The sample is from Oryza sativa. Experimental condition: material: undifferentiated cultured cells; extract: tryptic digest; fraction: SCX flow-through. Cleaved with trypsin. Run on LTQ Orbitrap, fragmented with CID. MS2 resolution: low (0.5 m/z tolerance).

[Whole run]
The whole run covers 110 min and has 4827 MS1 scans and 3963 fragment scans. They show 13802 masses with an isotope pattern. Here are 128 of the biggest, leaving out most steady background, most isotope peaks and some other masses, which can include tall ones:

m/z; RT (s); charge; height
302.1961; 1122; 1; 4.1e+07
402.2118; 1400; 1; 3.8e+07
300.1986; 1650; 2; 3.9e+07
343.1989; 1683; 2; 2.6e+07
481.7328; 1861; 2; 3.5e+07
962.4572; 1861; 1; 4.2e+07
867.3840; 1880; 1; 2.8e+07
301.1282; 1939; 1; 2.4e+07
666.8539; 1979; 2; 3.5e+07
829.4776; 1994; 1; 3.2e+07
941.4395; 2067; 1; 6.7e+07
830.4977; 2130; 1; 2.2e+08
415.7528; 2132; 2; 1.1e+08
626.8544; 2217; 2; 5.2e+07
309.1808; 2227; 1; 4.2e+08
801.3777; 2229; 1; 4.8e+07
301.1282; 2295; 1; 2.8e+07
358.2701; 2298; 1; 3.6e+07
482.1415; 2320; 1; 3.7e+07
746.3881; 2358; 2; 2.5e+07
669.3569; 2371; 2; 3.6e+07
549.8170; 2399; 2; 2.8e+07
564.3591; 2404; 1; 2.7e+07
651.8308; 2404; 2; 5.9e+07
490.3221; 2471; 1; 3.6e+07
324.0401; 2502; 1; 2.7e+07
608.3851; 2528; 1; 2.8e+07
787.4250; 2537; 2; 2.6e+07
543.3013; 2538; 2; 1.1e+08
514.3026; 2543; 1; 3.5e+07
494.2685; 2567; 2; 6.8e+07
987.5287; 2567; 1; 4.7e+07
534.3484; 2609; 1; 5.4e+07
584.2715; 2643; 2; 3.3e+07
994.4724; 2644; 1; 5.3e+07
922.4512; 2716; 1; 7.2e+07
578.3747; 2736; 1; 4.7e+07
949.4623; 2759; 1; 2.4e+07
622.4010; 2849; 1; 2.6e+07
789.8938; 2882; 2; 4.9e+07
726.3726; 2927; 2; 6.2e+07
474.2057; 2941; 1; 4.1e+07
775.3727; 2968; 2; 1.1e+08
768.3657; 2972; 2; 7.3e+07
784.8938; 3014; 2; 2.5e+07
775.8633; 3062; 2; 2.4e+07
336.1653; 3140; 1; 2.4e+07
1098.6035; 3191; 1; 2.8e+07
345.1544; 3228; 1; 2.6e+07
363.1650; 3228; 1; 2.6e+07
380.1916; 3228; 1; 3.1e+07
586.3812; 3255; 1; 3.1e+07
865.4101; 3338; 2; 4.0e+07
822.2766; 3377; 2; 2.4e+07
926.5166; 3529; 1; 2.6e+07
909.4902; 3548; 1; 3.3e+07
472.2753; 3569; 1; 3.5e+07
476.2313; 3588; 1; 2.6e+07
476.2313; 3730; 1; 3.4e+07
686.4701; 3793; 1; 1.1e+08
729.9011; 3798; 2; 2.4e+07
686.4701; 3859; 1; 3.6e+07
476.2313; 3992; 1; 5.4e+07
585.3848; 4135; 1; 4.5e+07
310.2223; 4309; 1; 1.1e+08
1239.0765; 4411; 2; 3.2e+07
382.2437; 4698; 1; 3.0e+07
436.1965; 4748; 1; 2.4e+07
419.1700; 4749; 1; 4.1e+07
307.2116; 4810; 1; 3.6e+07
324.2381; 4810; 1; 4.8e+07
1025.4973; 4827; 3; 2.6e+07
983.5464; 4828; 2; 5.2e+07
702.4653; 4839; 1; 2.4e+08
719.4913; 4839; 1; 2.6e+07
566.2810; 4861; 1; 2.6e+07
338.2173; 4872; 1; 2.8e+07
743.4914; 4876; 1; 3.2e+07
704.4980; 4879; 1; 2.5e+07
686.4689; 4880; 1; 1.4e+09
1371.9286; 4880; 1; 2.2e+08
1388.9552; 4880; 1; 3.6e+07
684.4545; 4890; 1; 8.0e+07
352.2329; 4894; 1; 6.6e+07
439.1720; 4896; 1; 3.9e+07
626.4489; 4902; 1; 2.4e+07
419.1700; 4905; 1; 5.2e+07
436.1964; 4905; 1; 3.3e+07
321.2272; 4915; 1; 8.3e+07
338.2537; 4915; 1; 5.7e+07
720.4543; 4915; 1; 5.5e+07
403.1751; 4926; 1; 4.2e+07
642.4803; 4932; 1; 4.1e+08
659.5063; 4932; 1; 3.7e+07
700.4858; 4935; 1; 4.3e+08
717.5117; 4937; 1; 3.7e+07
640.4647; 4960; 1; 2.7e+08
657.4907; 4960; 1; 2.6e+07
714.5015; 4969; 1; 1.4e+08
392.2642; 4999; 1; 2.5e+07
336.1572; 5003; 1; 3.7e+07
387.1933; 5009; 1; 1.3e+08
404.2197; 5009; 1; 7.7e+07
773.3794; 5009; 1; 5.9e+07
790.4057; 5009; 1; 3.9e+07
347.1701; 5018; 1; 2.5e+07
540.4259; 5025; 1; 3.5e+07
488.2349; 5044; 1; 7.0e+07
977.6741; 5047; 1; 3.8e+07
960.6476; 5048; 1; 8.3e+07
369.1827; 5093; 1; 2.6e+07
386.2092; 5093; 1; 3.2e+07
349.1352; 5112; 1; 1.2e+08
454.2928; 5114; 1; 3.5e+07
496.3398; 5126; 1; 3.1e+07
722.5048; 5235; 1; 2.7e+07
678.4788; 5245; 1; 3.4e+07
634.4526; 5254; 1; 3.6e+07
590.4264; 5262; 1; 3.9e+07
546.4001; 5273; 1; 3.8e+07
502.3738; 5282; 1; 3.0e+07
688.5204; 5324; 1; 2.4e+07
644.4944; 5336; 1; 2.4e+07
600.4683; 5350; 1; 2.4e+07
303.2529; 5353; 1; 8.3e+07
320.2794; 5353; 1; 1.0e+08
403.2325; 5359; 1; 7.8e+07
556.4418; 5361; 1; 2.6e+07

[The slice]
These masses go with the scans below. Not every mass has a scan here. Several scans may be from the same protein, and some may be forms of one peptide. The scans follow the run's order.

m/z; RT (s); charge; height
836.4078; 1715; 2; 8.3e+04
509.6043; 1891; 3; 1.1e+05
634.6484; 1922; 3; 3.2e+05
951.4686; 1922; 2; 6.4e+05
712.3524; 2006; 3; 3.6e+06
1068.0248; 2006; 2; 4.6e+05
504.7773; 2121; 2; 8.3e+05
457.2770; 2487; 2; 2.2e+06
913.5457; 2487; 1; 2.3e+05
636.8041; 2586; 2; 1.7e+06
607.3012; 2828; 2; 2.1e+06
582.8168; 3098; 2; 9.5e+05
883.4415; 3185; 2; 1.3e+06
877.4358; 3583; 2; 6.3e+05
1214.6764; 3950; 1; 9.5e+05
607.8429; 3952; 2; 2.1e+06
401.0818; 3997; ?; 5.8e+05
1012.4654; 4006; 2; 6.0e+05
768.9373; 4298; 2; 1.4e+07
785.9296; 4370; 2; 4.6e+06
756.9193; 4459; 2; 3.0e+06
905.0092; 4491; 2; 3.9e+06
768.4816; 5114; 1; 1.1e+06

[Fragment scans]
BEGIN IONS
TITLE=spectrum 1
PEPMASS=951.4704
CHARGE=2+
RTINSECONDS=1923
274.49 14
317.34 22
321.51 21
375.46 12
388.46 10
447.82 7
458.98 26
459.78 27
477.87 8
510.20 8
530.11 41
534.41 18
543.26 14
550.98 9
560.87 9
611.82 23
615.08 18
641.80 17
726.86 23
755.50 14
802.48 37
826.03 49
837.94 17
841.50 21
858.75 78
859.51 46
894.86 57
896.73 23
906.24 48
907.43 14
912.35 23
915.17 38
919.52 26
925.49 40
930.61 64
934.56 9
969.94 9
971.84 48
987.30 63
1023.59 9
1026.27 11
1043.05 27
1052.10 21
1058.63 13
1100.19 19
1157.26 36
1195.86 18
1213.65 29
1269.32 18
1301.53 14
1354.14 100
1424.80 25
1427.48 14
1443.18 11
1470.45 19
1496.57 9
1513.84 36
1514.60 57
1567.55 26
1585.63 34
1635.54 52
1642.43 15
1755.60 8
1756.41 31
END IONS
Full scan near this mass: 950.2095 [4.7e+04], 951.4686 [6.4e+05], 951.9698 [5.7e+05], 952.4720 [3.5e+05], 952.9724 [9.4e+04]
Best hit: [+42.0106]-AAAANSSASAAGAGGGSAAAAGLK, probability 0.99
Fragment matches:
458.98: y5+
510.20: b6-H2O+
530.11: y6+
615.08: b7+
802.48: y10+
894.86: y23++
912.35: y12-H2O+
915.17: b11+
930.61: y12+
987.30: y13+
1026.27: b13-NH3+
1058.63: y14+
1100.19: b14+
1157.26: b15+
1301.53: b17+
1496.57: b20-H2O+
1514.60: b20+
1567.55: b21-H2O+
1585.63: b21+
1642.43: b22+
1755.60: b23+

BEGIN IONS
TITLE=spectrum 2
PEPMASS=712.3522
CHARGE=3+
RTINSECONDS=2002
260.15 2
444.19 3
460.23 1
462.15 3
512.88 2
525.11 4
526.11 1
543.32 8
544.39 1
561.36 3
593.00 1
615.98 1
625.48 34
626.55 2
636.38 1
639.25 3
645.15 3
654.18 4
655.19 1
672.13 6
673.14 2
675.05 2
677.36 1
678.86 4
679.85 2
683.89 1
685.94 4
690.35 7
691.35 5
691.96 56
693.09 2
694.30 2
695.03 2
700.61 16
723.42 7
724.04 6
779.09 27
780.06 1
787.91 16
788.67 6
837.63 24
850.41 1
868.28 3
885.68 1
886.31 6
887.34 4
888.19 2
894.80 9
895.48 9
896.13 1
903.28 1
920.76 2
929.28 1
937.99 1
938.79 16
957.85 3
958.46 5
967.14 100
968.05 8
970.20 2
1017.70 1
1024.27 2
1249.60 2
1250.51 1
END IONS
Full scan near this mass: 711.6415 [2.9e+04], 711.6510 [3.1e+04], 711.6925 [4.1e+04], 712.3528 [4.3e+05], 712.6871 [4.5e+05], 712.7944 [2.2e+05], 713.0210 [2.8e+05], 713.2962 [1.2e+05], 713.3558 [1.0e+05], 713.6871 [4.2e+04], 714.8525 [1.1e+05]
Best hit: TTGSDVEPVPQHC[+57.0215]LAPGELK, probability 0.99
Fragment matches:
462.15: b5+
543.32: y5+
544.39: y5+ iso1
561.36: b6+
625.48: y11++
645.15: y18+++
678.86: y19+++
690.35: b7+
723.42: y13++
779.09: y14-H2O++
787.91: y14++ or b15-H2O++
837.63: y15++
868.28: b9-H2O+
886.31: b9+
894.80: y16++
938.79: y17++ or b18++
967.14: y18++
1249.60: y11+
1250.51: y11+ iso1

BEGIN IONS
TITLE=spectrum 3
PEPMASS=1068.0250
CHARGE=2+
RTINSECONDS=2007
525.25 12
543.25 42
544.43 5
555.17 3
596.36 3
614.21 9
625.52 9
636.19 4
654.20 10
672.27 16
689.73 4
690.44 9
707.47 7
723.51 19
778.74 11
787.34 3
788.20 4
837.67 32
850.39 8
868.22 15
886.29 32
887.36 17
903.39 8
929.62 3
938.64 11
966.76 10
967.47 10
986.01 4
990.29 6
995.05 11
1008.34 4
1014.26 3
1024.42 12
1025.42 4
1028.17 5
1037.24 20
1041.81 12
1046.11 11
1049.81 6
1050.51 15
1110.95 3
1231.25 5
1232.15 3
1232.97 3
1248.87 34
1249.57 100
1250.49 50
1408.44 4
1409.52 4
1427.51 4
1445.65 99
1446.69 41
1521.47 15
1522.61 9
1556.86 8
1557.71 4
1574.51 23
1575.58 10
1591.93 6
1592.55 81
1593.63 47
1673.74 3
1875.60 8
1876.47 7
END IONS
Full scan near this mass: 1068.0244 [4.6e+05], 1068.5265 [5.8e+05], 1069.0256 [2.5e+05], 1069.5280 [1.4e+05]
The same neutral mass as scan 2, in a different charge state and at about the same time. Recurring here: scan 2's b9+, y5+, y11+, y11++, y13++, y15++ and y18++.
Best hit: TTGSDVEPVPQHC[+57.0215]LAPGELK, probability 0.99
Fragment matches:
525.25: y5-H2O+
543.25: y5+
544.43: y5+ iso1
596.36: y6-H2O+
614.21: y6+
625.52: y11++
672.27: b7-H2O+
723.51: y13++
787.34: b8+
837.67: y15++
868.22: b9-H2O+
886.29: b9+
887.36: y8+
938.64: y17++ or b18++
966.76: y18++
995.05: b19++
1024.42: y9+
1025.42: y9+ iso1
1249.57: y11+
1250.49: y11+ iso1
1408.44: b13+
1409.52: b13+ iso1
1445.65: y13+
1446.69: y13+ iso1
1521.47: b14+
1522.61: b14+ iso1
1574.51: y14+ or b15-H2O+
1592.55: b15+
1593.63: b15+ iso1
1673.74: y15+

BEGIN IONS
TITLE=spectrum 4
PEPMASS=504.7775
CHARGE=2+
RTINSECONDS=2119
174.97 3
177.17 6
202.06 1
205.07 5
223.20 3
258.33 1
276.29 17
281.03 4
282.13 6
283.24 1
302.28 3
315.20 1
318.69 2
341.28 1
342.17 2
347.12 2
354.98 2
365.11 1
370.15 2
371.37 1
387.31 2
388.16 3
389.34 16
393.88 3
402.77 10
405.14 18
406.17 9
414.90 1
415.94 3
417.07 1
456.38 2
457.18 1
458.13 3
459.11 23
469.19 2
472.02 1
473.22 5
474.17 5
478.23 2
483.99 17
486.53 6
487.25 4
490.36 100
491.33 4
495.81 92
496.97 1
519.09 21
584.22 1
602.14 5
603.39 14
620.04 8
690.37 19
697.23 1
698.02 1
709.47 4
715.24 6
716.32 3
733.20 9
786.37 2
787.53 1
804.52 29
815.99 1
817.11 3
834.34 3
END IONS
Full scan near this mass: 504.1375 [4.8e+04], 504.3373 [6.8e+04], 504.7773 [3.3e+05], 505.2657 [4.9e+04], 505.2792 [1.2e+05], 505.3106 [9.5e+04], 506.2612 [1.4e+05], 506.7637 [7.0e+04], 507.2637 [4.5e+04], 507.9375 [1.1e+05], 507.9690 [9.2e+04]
Best hit: GFNSITLTR, probability 0.99
Fragment matches:
174.97: y1+
177.17: a2+
205.07: b2+
276.29: y2+
388.16: b4-H2O+
389.34: y3+
402.77: y7++
473.22: y4-NH3+
490.36: y4+
495.81: precursor-H2O++
519.09: b5+
602.14: b6-H2O+
603.39: y5+
690.37: y6+
715.24: b7-H2O+
733.20: b7+
804.52: y7+
834.34: b8+

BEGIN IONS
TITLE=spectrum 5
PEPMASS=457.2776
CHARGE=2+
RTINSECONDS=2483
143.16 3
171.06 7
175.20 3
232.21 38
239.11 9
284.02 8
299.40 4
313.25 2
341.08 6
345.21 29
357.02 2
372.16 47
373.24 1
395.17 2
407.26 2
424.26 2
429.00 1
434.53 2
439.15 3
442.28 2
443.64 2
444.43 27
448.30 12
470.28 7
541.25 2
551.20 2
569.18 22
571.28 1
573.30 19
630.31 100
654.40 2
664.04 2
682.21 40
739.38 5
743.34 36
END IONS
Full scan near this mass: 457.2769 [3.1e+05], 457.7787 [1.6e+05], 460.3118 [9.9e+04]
Best hit: GLIGEVIGR, probability 0.99
Fragment matches:
143.16: a2+
171.06: b2+
175.20: y1+
232.21: y2+
284.02: b3+
341.08: b4+
345.21: y3+
372.16: y7++
442.28: a5+
444.43: y4+
448.30: precursor-H2O++
470.28: b5+
551.20: b6-H2O+
569.18: b6+
573.30: y5+
630.31: y6+
682.21: b7+
739.38: b8+
743.34: y7+

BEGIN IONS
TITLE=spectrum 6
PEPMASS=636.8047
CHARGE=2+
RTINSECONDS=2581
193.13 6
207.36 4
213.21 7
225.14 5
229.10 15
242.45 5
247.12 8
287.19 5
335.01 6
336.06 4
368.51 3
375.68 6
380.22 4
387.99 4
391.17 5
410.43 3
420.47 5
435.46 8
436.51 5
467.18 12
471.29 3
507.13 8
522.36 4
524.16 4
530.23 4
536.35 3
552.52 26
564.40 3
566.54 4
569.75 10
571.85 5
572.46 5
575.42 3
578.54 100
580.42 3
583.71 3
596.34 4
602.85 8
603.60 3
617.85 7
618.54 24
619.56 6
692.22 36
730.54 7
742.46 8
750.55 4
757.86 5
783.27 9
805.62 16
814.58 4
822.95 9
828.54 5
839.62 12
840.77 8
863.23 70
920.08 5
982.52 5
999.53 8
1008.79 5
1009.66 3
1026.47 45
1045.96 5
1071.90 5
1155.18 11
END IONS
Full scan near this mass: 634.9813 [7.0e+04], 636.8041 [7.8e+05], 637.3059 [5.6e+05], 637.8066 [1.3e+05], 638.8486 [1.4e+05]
Best hit: SNQHPWIYEV, probability 0.98
Fragment matches:
229.10: y2-H2O+
247.12: y2+
467.18: b4+
578.54: b9++
863.23: b7+
1026.47: b8+

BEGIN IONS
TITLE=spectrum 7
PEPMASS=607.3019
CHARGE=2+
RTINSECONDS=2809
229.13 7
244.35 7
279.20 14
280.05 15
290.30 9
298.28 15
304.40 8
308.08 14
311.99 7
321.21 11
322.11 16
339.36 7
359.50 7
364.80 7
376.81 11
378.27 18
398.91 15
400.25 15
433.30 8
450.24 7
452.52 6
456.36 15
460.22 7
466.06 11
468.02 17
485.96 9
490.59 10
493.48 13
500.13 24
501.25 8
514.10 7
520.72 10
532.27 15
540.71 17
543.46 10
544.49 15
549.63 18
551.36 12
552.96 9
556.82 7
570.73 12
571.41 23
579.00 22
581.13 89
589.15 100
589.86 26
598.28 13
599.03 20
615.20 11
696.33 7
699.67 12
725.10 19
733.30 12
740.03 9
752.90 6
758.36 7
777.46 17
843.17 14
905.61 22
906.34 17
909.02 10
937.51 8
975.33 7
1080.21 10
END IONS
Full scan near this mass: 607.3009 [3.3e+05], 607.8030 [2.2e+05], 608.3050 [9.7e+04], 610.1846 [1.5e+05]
Best hit: GIAEDIPPLSSD, probability 0.80
Fragment matches:
308.08: y3+
468.02: b5-H2O+
485.96: b5+
500.13: y5-H2O+
501.25: y5-H2O+ iso1
581.13: b6-H2O+
598.28: precursor-H2O++
599.03: b6+
615.20: y6+
696.33: b7+
843.17: y8+
906.34: b9+
975.33: b10-H2O+
1080.21: b11+

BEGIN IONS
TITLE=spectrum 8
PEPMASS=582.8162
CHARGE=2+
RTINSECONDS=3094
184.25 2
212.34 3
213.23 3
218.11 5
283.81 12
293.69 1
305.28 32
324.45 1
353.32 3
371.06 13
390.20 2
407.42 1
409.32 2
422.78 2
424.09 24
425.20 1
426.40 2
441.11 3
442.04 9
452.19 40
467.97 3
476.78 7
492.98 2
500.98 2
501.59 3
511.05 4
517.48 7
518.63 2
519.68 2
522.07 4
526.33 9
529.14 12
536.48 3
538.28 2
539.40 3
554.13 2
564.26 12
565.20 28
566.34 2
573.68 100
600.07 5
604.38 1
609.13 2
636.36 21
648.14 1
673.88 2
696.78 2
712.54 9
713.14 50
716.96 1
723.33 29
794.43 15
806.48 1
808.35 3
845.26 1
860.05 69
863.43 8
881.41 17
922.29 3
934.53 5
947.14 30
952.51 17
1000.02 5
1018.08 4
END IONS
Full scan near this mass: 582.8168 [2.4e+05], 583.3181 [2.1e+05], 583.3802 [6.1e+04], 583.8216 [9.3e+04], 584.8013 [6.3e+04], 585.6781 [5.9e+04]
Best hit: [+42.0106]-AVASASALFSAK, probability 0.99
Fragment matches:
218.11: y2+
283.81: b3+
305.28: y3+
371.06: b4+
424.09: b5-H2O+
425.20: b5-H2O+ iso1
441.11: y9++
442.04: b5+
452.19: y4+
476.78: y10++
511.05: b6-H2O+
526.33: y11++
529.14: b6+
565.20: y5+
566.34: y5+ iso1
573.68: precursor-H2O++
600.07: b7+
636.36: y6+
713.14: b8+
723.33: y7+
794.43: y8+
860.05: b9+
863.43: y9-H2O+
881.41: y9+
934.53: y10-H2O+
947.14: b10+
952.51: y10+

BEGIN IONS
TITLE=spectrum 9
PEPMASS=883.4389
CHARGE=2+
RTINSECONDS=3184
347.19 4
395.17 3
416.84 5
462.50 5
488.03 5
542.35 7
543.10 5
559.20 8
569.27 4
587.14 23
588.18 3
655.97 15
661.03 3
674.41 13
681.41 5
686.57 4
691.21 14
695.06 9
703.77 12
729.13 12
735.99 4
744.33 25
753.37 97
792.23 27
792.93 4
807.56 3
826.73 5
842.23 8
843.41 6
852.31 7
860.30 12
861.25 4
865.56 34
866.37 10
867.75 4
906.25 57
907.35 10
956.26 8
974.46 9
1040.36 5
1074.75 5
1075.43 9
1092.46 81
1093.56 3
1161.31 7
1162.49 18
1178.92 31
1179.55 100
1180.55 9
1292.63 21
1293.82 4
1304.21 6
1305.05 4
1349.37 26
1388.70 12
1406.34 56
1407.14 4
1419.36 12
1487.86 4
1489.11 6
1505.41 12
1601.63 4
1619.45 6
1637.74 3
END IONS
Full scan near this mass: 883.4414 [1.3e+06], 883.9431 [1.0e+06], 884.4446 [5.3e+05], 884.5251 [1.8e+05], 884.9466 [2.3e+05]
Best hit: LFVGGLSWNTNDDSLK, probability 0.99
Fragment matches:
347.19: y3+
569.27: b6-H2O+
587.14: b6+
588.18: b6+ iso1
674.41: b7+
691.21: y6+
703.77: y13++
744.33: y14-H2O++
753.37: y14++
792.23: y7+
826.73: y15++
842.23: b8-H2O+
860.30: b8+
861.25: b8+ iso1
906.25: y8+
907.35: y8+ iso1
956.26: b9-H2O+
974.46: b9+
1075.43: b10+
1092.46: y9+
1093.56: y9+ iso1
1162.49: y10-NH3+
1179.55: y10+
1180.55: y10+ iso1
1292.63: y11+
1293.82: y11+ iso1
1349.37: y12+
1406.34: y13+
1407.14: y13+ iso1
1419.36: b13+
1505.41: y14+
1601.63: b15-H2O+
1619.45: b15+

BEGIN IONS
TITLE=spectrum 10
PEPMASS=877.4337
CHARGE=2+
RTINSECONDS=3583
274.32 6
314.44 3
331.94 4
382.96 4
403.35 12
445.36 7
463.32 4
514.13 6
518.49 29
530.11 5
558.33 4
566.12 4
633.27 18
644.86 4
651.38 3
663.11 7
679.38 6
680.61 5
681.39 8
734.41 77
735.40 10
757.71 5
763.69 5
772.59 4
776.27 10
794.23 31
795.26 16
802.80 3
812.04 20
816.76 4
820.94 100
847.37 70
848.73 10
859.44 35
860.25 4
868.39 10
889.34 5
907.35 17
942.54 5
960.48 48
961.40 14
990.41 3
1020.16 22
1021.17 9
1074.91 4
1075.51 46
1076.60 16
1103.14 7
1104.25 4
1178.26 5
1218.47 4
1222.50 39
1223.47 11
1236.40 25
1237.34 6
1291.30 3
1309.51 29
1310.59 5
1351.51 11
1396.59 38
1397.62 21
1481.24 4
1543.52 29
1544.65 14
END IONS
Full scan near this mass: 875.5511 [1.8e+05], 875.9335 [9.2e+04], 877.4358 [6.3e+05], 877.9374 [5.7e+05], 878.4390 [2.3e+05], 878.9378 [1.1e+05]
Best hit: IPFSSFDILTDDEVR, probability 0.99
Fragment matches:
274.32: y2+
403.35: y3+
445.36: b4+
514.13: b5-H2O+
633.27: y5+
651.38: a6+
679.38: b6+
734.41: y6+
735.40: y6+ iso1
772.59: y13++
776.27: b7-H2O+
794.23: b7+
795.26: b7+ iso1
812.04: y14-H2O++
820.94: y14++
847.37: y7+
868.39: precursor-H2O++
889.34: b8-H2O+
907.35: b8+
942.54: y8-H2O+
960.48: y8+
961.40: y8+ iso1
1075.51: y9+
1076.60: y9+ iso1
1218.47: b11-H2O+
1222.50: y10+
1223.47: y10+ iso1
1236.40: b11+
1237.34: b11+ iso1
1309.51: y11+
1310.59: y11+ iso1
1351.51: b12+
1396.59: y12+
1397.62: y12+ iso1
1543.52: y13+
1544.65: y13+ iso1

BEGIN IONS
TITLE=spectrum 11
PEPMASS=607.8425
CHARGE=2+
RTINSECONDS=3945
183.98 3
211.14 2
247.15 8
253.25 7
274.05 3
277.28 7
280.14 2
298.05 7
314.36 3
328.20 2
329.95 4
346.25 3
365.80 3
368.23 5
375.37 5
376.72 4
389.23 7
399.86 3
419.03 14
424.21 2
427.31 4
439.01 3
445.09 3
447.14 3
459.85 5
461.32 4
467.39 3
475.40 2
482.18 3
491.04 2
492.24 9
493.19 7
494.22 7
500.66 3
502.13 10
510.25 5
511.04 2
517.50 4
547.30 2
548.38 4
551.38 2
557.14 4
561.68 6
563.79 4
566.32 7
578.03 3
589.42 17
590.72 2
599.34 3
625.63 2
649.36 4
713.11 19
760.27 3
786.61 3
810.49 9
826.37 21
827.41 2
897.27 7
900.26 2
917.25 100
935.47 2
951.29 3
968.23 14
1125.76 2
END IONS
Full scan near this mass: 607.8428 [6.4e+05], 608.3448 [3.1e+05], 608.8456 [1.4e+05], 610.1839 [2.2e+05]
Best hit: IALPGNFLAADL, probability 0.99
Fragment matches:
247.15: y2+
280.14: b3-H2O+
298.05: b3+
389.23: y4+
424.21: a5+
502.13: y5+
566.32: b6+
649.36: y6+
713.11: b7+
826.37: b8+
827.41: b8+ iso1
897.27: b9+
900.26: y9-NH3+
917.25: y9+
951.29: b10-NH3+
968.23: b10+

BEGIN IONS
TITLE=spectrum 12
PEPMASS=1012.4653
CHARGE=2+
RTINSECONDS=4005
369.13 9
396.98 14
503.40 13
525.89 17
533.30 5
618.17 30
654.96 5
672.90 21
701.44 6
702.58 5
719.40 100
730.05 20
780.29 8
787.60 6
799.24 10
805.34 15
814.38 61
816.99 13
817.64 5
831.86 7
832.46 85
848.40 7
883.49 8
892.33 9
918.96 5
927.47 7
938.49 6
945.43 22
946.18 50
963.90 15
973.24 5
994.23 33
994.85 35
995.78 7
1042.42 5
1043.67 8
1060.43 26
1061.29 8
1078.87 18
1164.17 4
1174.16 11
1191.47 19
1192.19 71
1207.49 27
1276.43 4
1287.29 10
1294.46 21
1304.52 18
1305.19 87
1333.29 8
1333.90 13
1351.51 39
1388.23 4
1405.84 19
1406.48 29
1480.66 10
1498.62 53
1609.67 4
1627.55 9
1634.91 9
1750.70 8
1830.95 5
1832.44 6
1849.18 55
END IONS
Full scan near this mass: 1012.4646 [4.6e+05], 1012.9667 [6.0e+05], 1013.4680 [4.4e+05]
Best hit: [-17.0265]-QEGVEFGSFDILTDNDVR, probability 0.99
Fragment matches:
369.13: a4+
396.98: b4+
503.40: y4+
525.89: b5+
618.17: y5+
654.96: b6-H2O+
672.90: b6+
719.40: y6+
730.05: b7+
799.24: b8-H2O+
805.34: y14-H2O++
814.38: y14++
816.99: b8+
832.46: y7+
883.49: y16-H2O++
892.33: y16++
927.47: y8-H2O+
945.43: y8+
946.18: b9-H2O+
1042.42: y9-H2O+
1060.43: y9+
1192.19: b11+
1207.49: y10+
1276.43: y11-H2O+
1287.29: b12-H2O+
1294.46: y11+
1305.19: b12+
1351.51: y12+
1406.48: b13+
1480.66: y13-H2O+
1498.62: y13+
1609.67: y14-H2O+
1627.55: y14+
1750.70: b16+

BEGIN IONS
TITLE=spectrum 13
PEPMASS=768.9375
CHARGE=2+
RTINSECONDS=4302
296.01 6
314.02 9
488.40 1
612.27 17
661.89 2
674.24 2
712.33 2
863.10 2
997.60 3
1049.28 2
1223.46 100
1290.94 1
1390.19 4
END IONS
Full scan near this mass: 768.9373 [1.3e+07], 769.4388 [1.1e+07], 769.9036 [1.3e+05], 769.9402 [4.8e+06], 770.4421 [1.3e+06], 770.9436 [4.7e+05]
Best hit: [+42.0106]-ATVPEPLIWEIVK, probability 0.99
Fragment matches:
296.01: b3-H2O+
314.02: b3+
612.27: y10++
661.89: y11++
674.24: y5+
997.60: y8+
1049.28: b9+
1223.46: y10+

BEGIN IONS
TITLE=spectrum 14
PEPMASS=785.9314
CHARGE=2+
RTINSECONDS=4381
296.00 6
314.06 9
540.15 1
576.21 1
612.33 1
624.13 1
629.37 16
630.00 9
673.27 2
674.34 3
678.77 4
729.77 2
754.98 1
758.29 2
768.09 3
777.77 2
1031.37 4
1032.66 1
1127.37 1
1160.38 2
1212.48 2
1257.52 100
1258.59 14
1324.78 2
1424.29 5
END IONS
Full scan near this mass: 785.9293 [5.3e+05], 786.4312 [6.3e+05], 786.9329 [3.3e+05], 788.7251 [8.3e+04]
Best hit: [+42.0106]-ATVPEPLFWEIVK, probability 0.99
Fragment matches:
296.00: b3-H2O+
314.06: b3+
540.15: b5+
629.37: y10++
674.34: y5+
678.77: y11++
777.77: precursor-NH3++
1031.37: y8+
1212.48: b10+
1257.52: y10+
1258.59: y10+ iso1

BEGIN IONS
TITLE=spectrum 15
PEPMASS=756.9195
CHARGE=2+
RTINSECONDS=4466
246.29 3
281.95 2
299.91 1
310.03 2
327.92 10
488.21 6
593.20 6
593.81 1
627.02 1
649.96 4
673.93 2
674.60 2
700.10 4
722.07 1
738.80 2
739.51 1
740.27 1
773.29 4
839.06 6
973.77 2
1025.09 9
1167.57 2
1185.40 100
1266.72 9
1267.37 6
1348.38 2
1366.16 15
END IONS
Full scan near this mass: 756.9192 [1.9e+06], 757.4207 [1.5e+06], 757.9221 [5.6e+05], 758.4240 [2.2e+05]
Best hit: [+42.0106]-ATIPDSLVWELVK, probability 0.99
Fragment matches:
299.91: a3+
310.03: b3-H2O+
327.92: b3+
488.21: y4+
593.20: y10++
627.02: b6+
649.96: y11++
673.93: y5+
700.10: y12++
722.07: b7-H2O+
740.27: b7+
773.29: y6+
839.06: b8+
1025.09: b9+
1185.40: y10+
1267.37: b11+
1348.38: b12-H2O+

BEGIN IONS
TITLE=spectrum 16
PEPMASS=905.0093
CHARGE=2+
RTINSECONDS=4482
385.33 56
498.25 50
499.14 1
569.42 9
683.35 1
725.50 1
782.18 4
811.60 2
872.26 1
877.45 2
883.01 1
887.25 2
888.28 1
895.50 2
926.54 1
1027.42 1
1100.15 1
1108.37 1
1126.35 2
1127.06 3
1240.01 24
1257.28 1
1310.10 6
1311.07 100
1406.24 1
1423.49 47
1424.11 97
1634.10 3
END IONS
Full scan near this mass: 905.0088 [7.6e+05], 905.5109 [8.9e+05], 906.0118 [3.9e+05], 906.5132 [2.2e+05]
Best hit: [+42.0106]-AATAAALAVTDELALPLR, probability 0.99
Fragment matches:
385.33: y3+
498.25: y4+
569.42: y5+
683.35: b8+
782.18: b9+
811.60: y7+
926.54: y8+
1311.07: y12+

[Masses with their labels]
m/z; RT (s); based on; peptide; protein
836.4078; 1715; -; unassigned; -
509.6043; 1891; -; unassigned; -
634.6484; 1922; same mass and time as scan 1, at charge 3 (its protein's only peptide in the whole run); [+42.0106]-AAAANSSASAAGAGGGSAAAAGLK; Os12g0172500 protein (A0A8J8XWK0) (rests on one peptide)
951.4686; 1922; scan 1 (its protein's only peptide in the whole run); [+42.0106]-AAAANSSASAAGAGGGSAAAAGLK; Os12g0172500 protein (A0A8J8XWK0) (rests on one peptide)
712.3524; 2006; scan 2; TTGSDVEPVPQHC[+57.0215]LAPGELK; Os12g0569300 protein (Q2QND8)
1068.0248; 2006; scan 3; TTGSDVEPVPQHC[+57.0215]LAPGELK; Os12g0569300 protein (Q2QND8)
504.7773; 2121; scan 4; GFNSITLTR; Os01g0143300 protein (Q0JQR8)
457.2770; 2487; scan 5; GLIGEVIGR; Nucleoside diphosphate kinase (A3C7D3)
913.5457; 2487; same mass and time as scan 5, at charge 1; GLIGEVIGR; Nucleoside diphosphate kinase (A3C7D3)
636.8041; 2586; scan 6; SNQHPWIYEV; Nucleoside diphosphate kinase (A3C7D3)
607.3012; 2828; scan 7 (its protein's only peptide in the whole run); GIAEDIPPLSSD (uncertain); Ubiquitin-like 1-activating enzyme E1A (Q2R3X8), if the peptide is right (rests on one peptide)
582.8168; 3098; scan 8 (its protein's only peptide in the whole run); [+42.0106]-AVASASALFSAK; beta-galactosidase (A0A0P0VD52) (rests on one peptide)
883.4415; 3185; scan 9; LFVGGLSWNTNDDSLK; Os01g0916600 protein (A0A0P0VC83)
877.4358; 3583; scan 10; IPFSSFDILTDDEVR; GRXS11
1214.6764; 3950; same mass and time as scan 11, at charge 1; IALPGNFLAADL; Os04g0682050 (or a close relative)
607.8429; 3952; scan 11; IALPGNFLAADL; Os04g0682050 (or a close relative)
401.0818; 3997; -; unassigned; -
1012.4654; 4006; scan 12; [-17.0265]-QEGVEFGSFDILTDNDVR; GRXS11
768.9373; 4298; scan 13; [+42.0106]-ATVPEPLIWEIVK; Ribosomal eL28/Mak16 domain-containing protein (B9FLE3)
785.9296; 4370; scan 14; [+42.0106]-ATVPEPLFWEIVK; a variant or close relative of Ribosomal eL28/Mak16 domain-containing protein (B9FLE3)
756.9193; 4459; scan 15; [+42.0106]-ATIPDSLVWELVK; a variant or close relative of Ribosomal eL28/Mak16 domain-containing protein (B9FLE3)
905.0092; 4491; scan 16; [+42.0106]-AATAAALAVTDELALPLR; Os04g0682050 (or a close relative)
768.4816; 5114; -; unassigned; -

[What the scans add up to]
- Scans 5 and 6: 2 peptides of Nucleoside diphosphate kinase (Os10g0563700, A3C7D3). These scans cover residues 18-26 and 142-151 of its 151 residues.
- Scans 10 and 12: 2 peptides of Monothiol glutaredoxin-S11 (GRXS11, Q0IWL9). These scans cover residues 188-205 and 327-341 of its 491 residues.
- Scans 11 and 16: 2 peptides of Anamorsin homolog 2 (Os04g0682050, Q7XPW7). These scans cover residues 2-19 and 253-264 of its 264 residues. Each could also come from a close relative.
- Scans 13, 14 and 15: 3 peptides of Ribosomal eL28/Mak16 domain-containing protein (OsJ_19397, B9FLE3) or of its close relatives.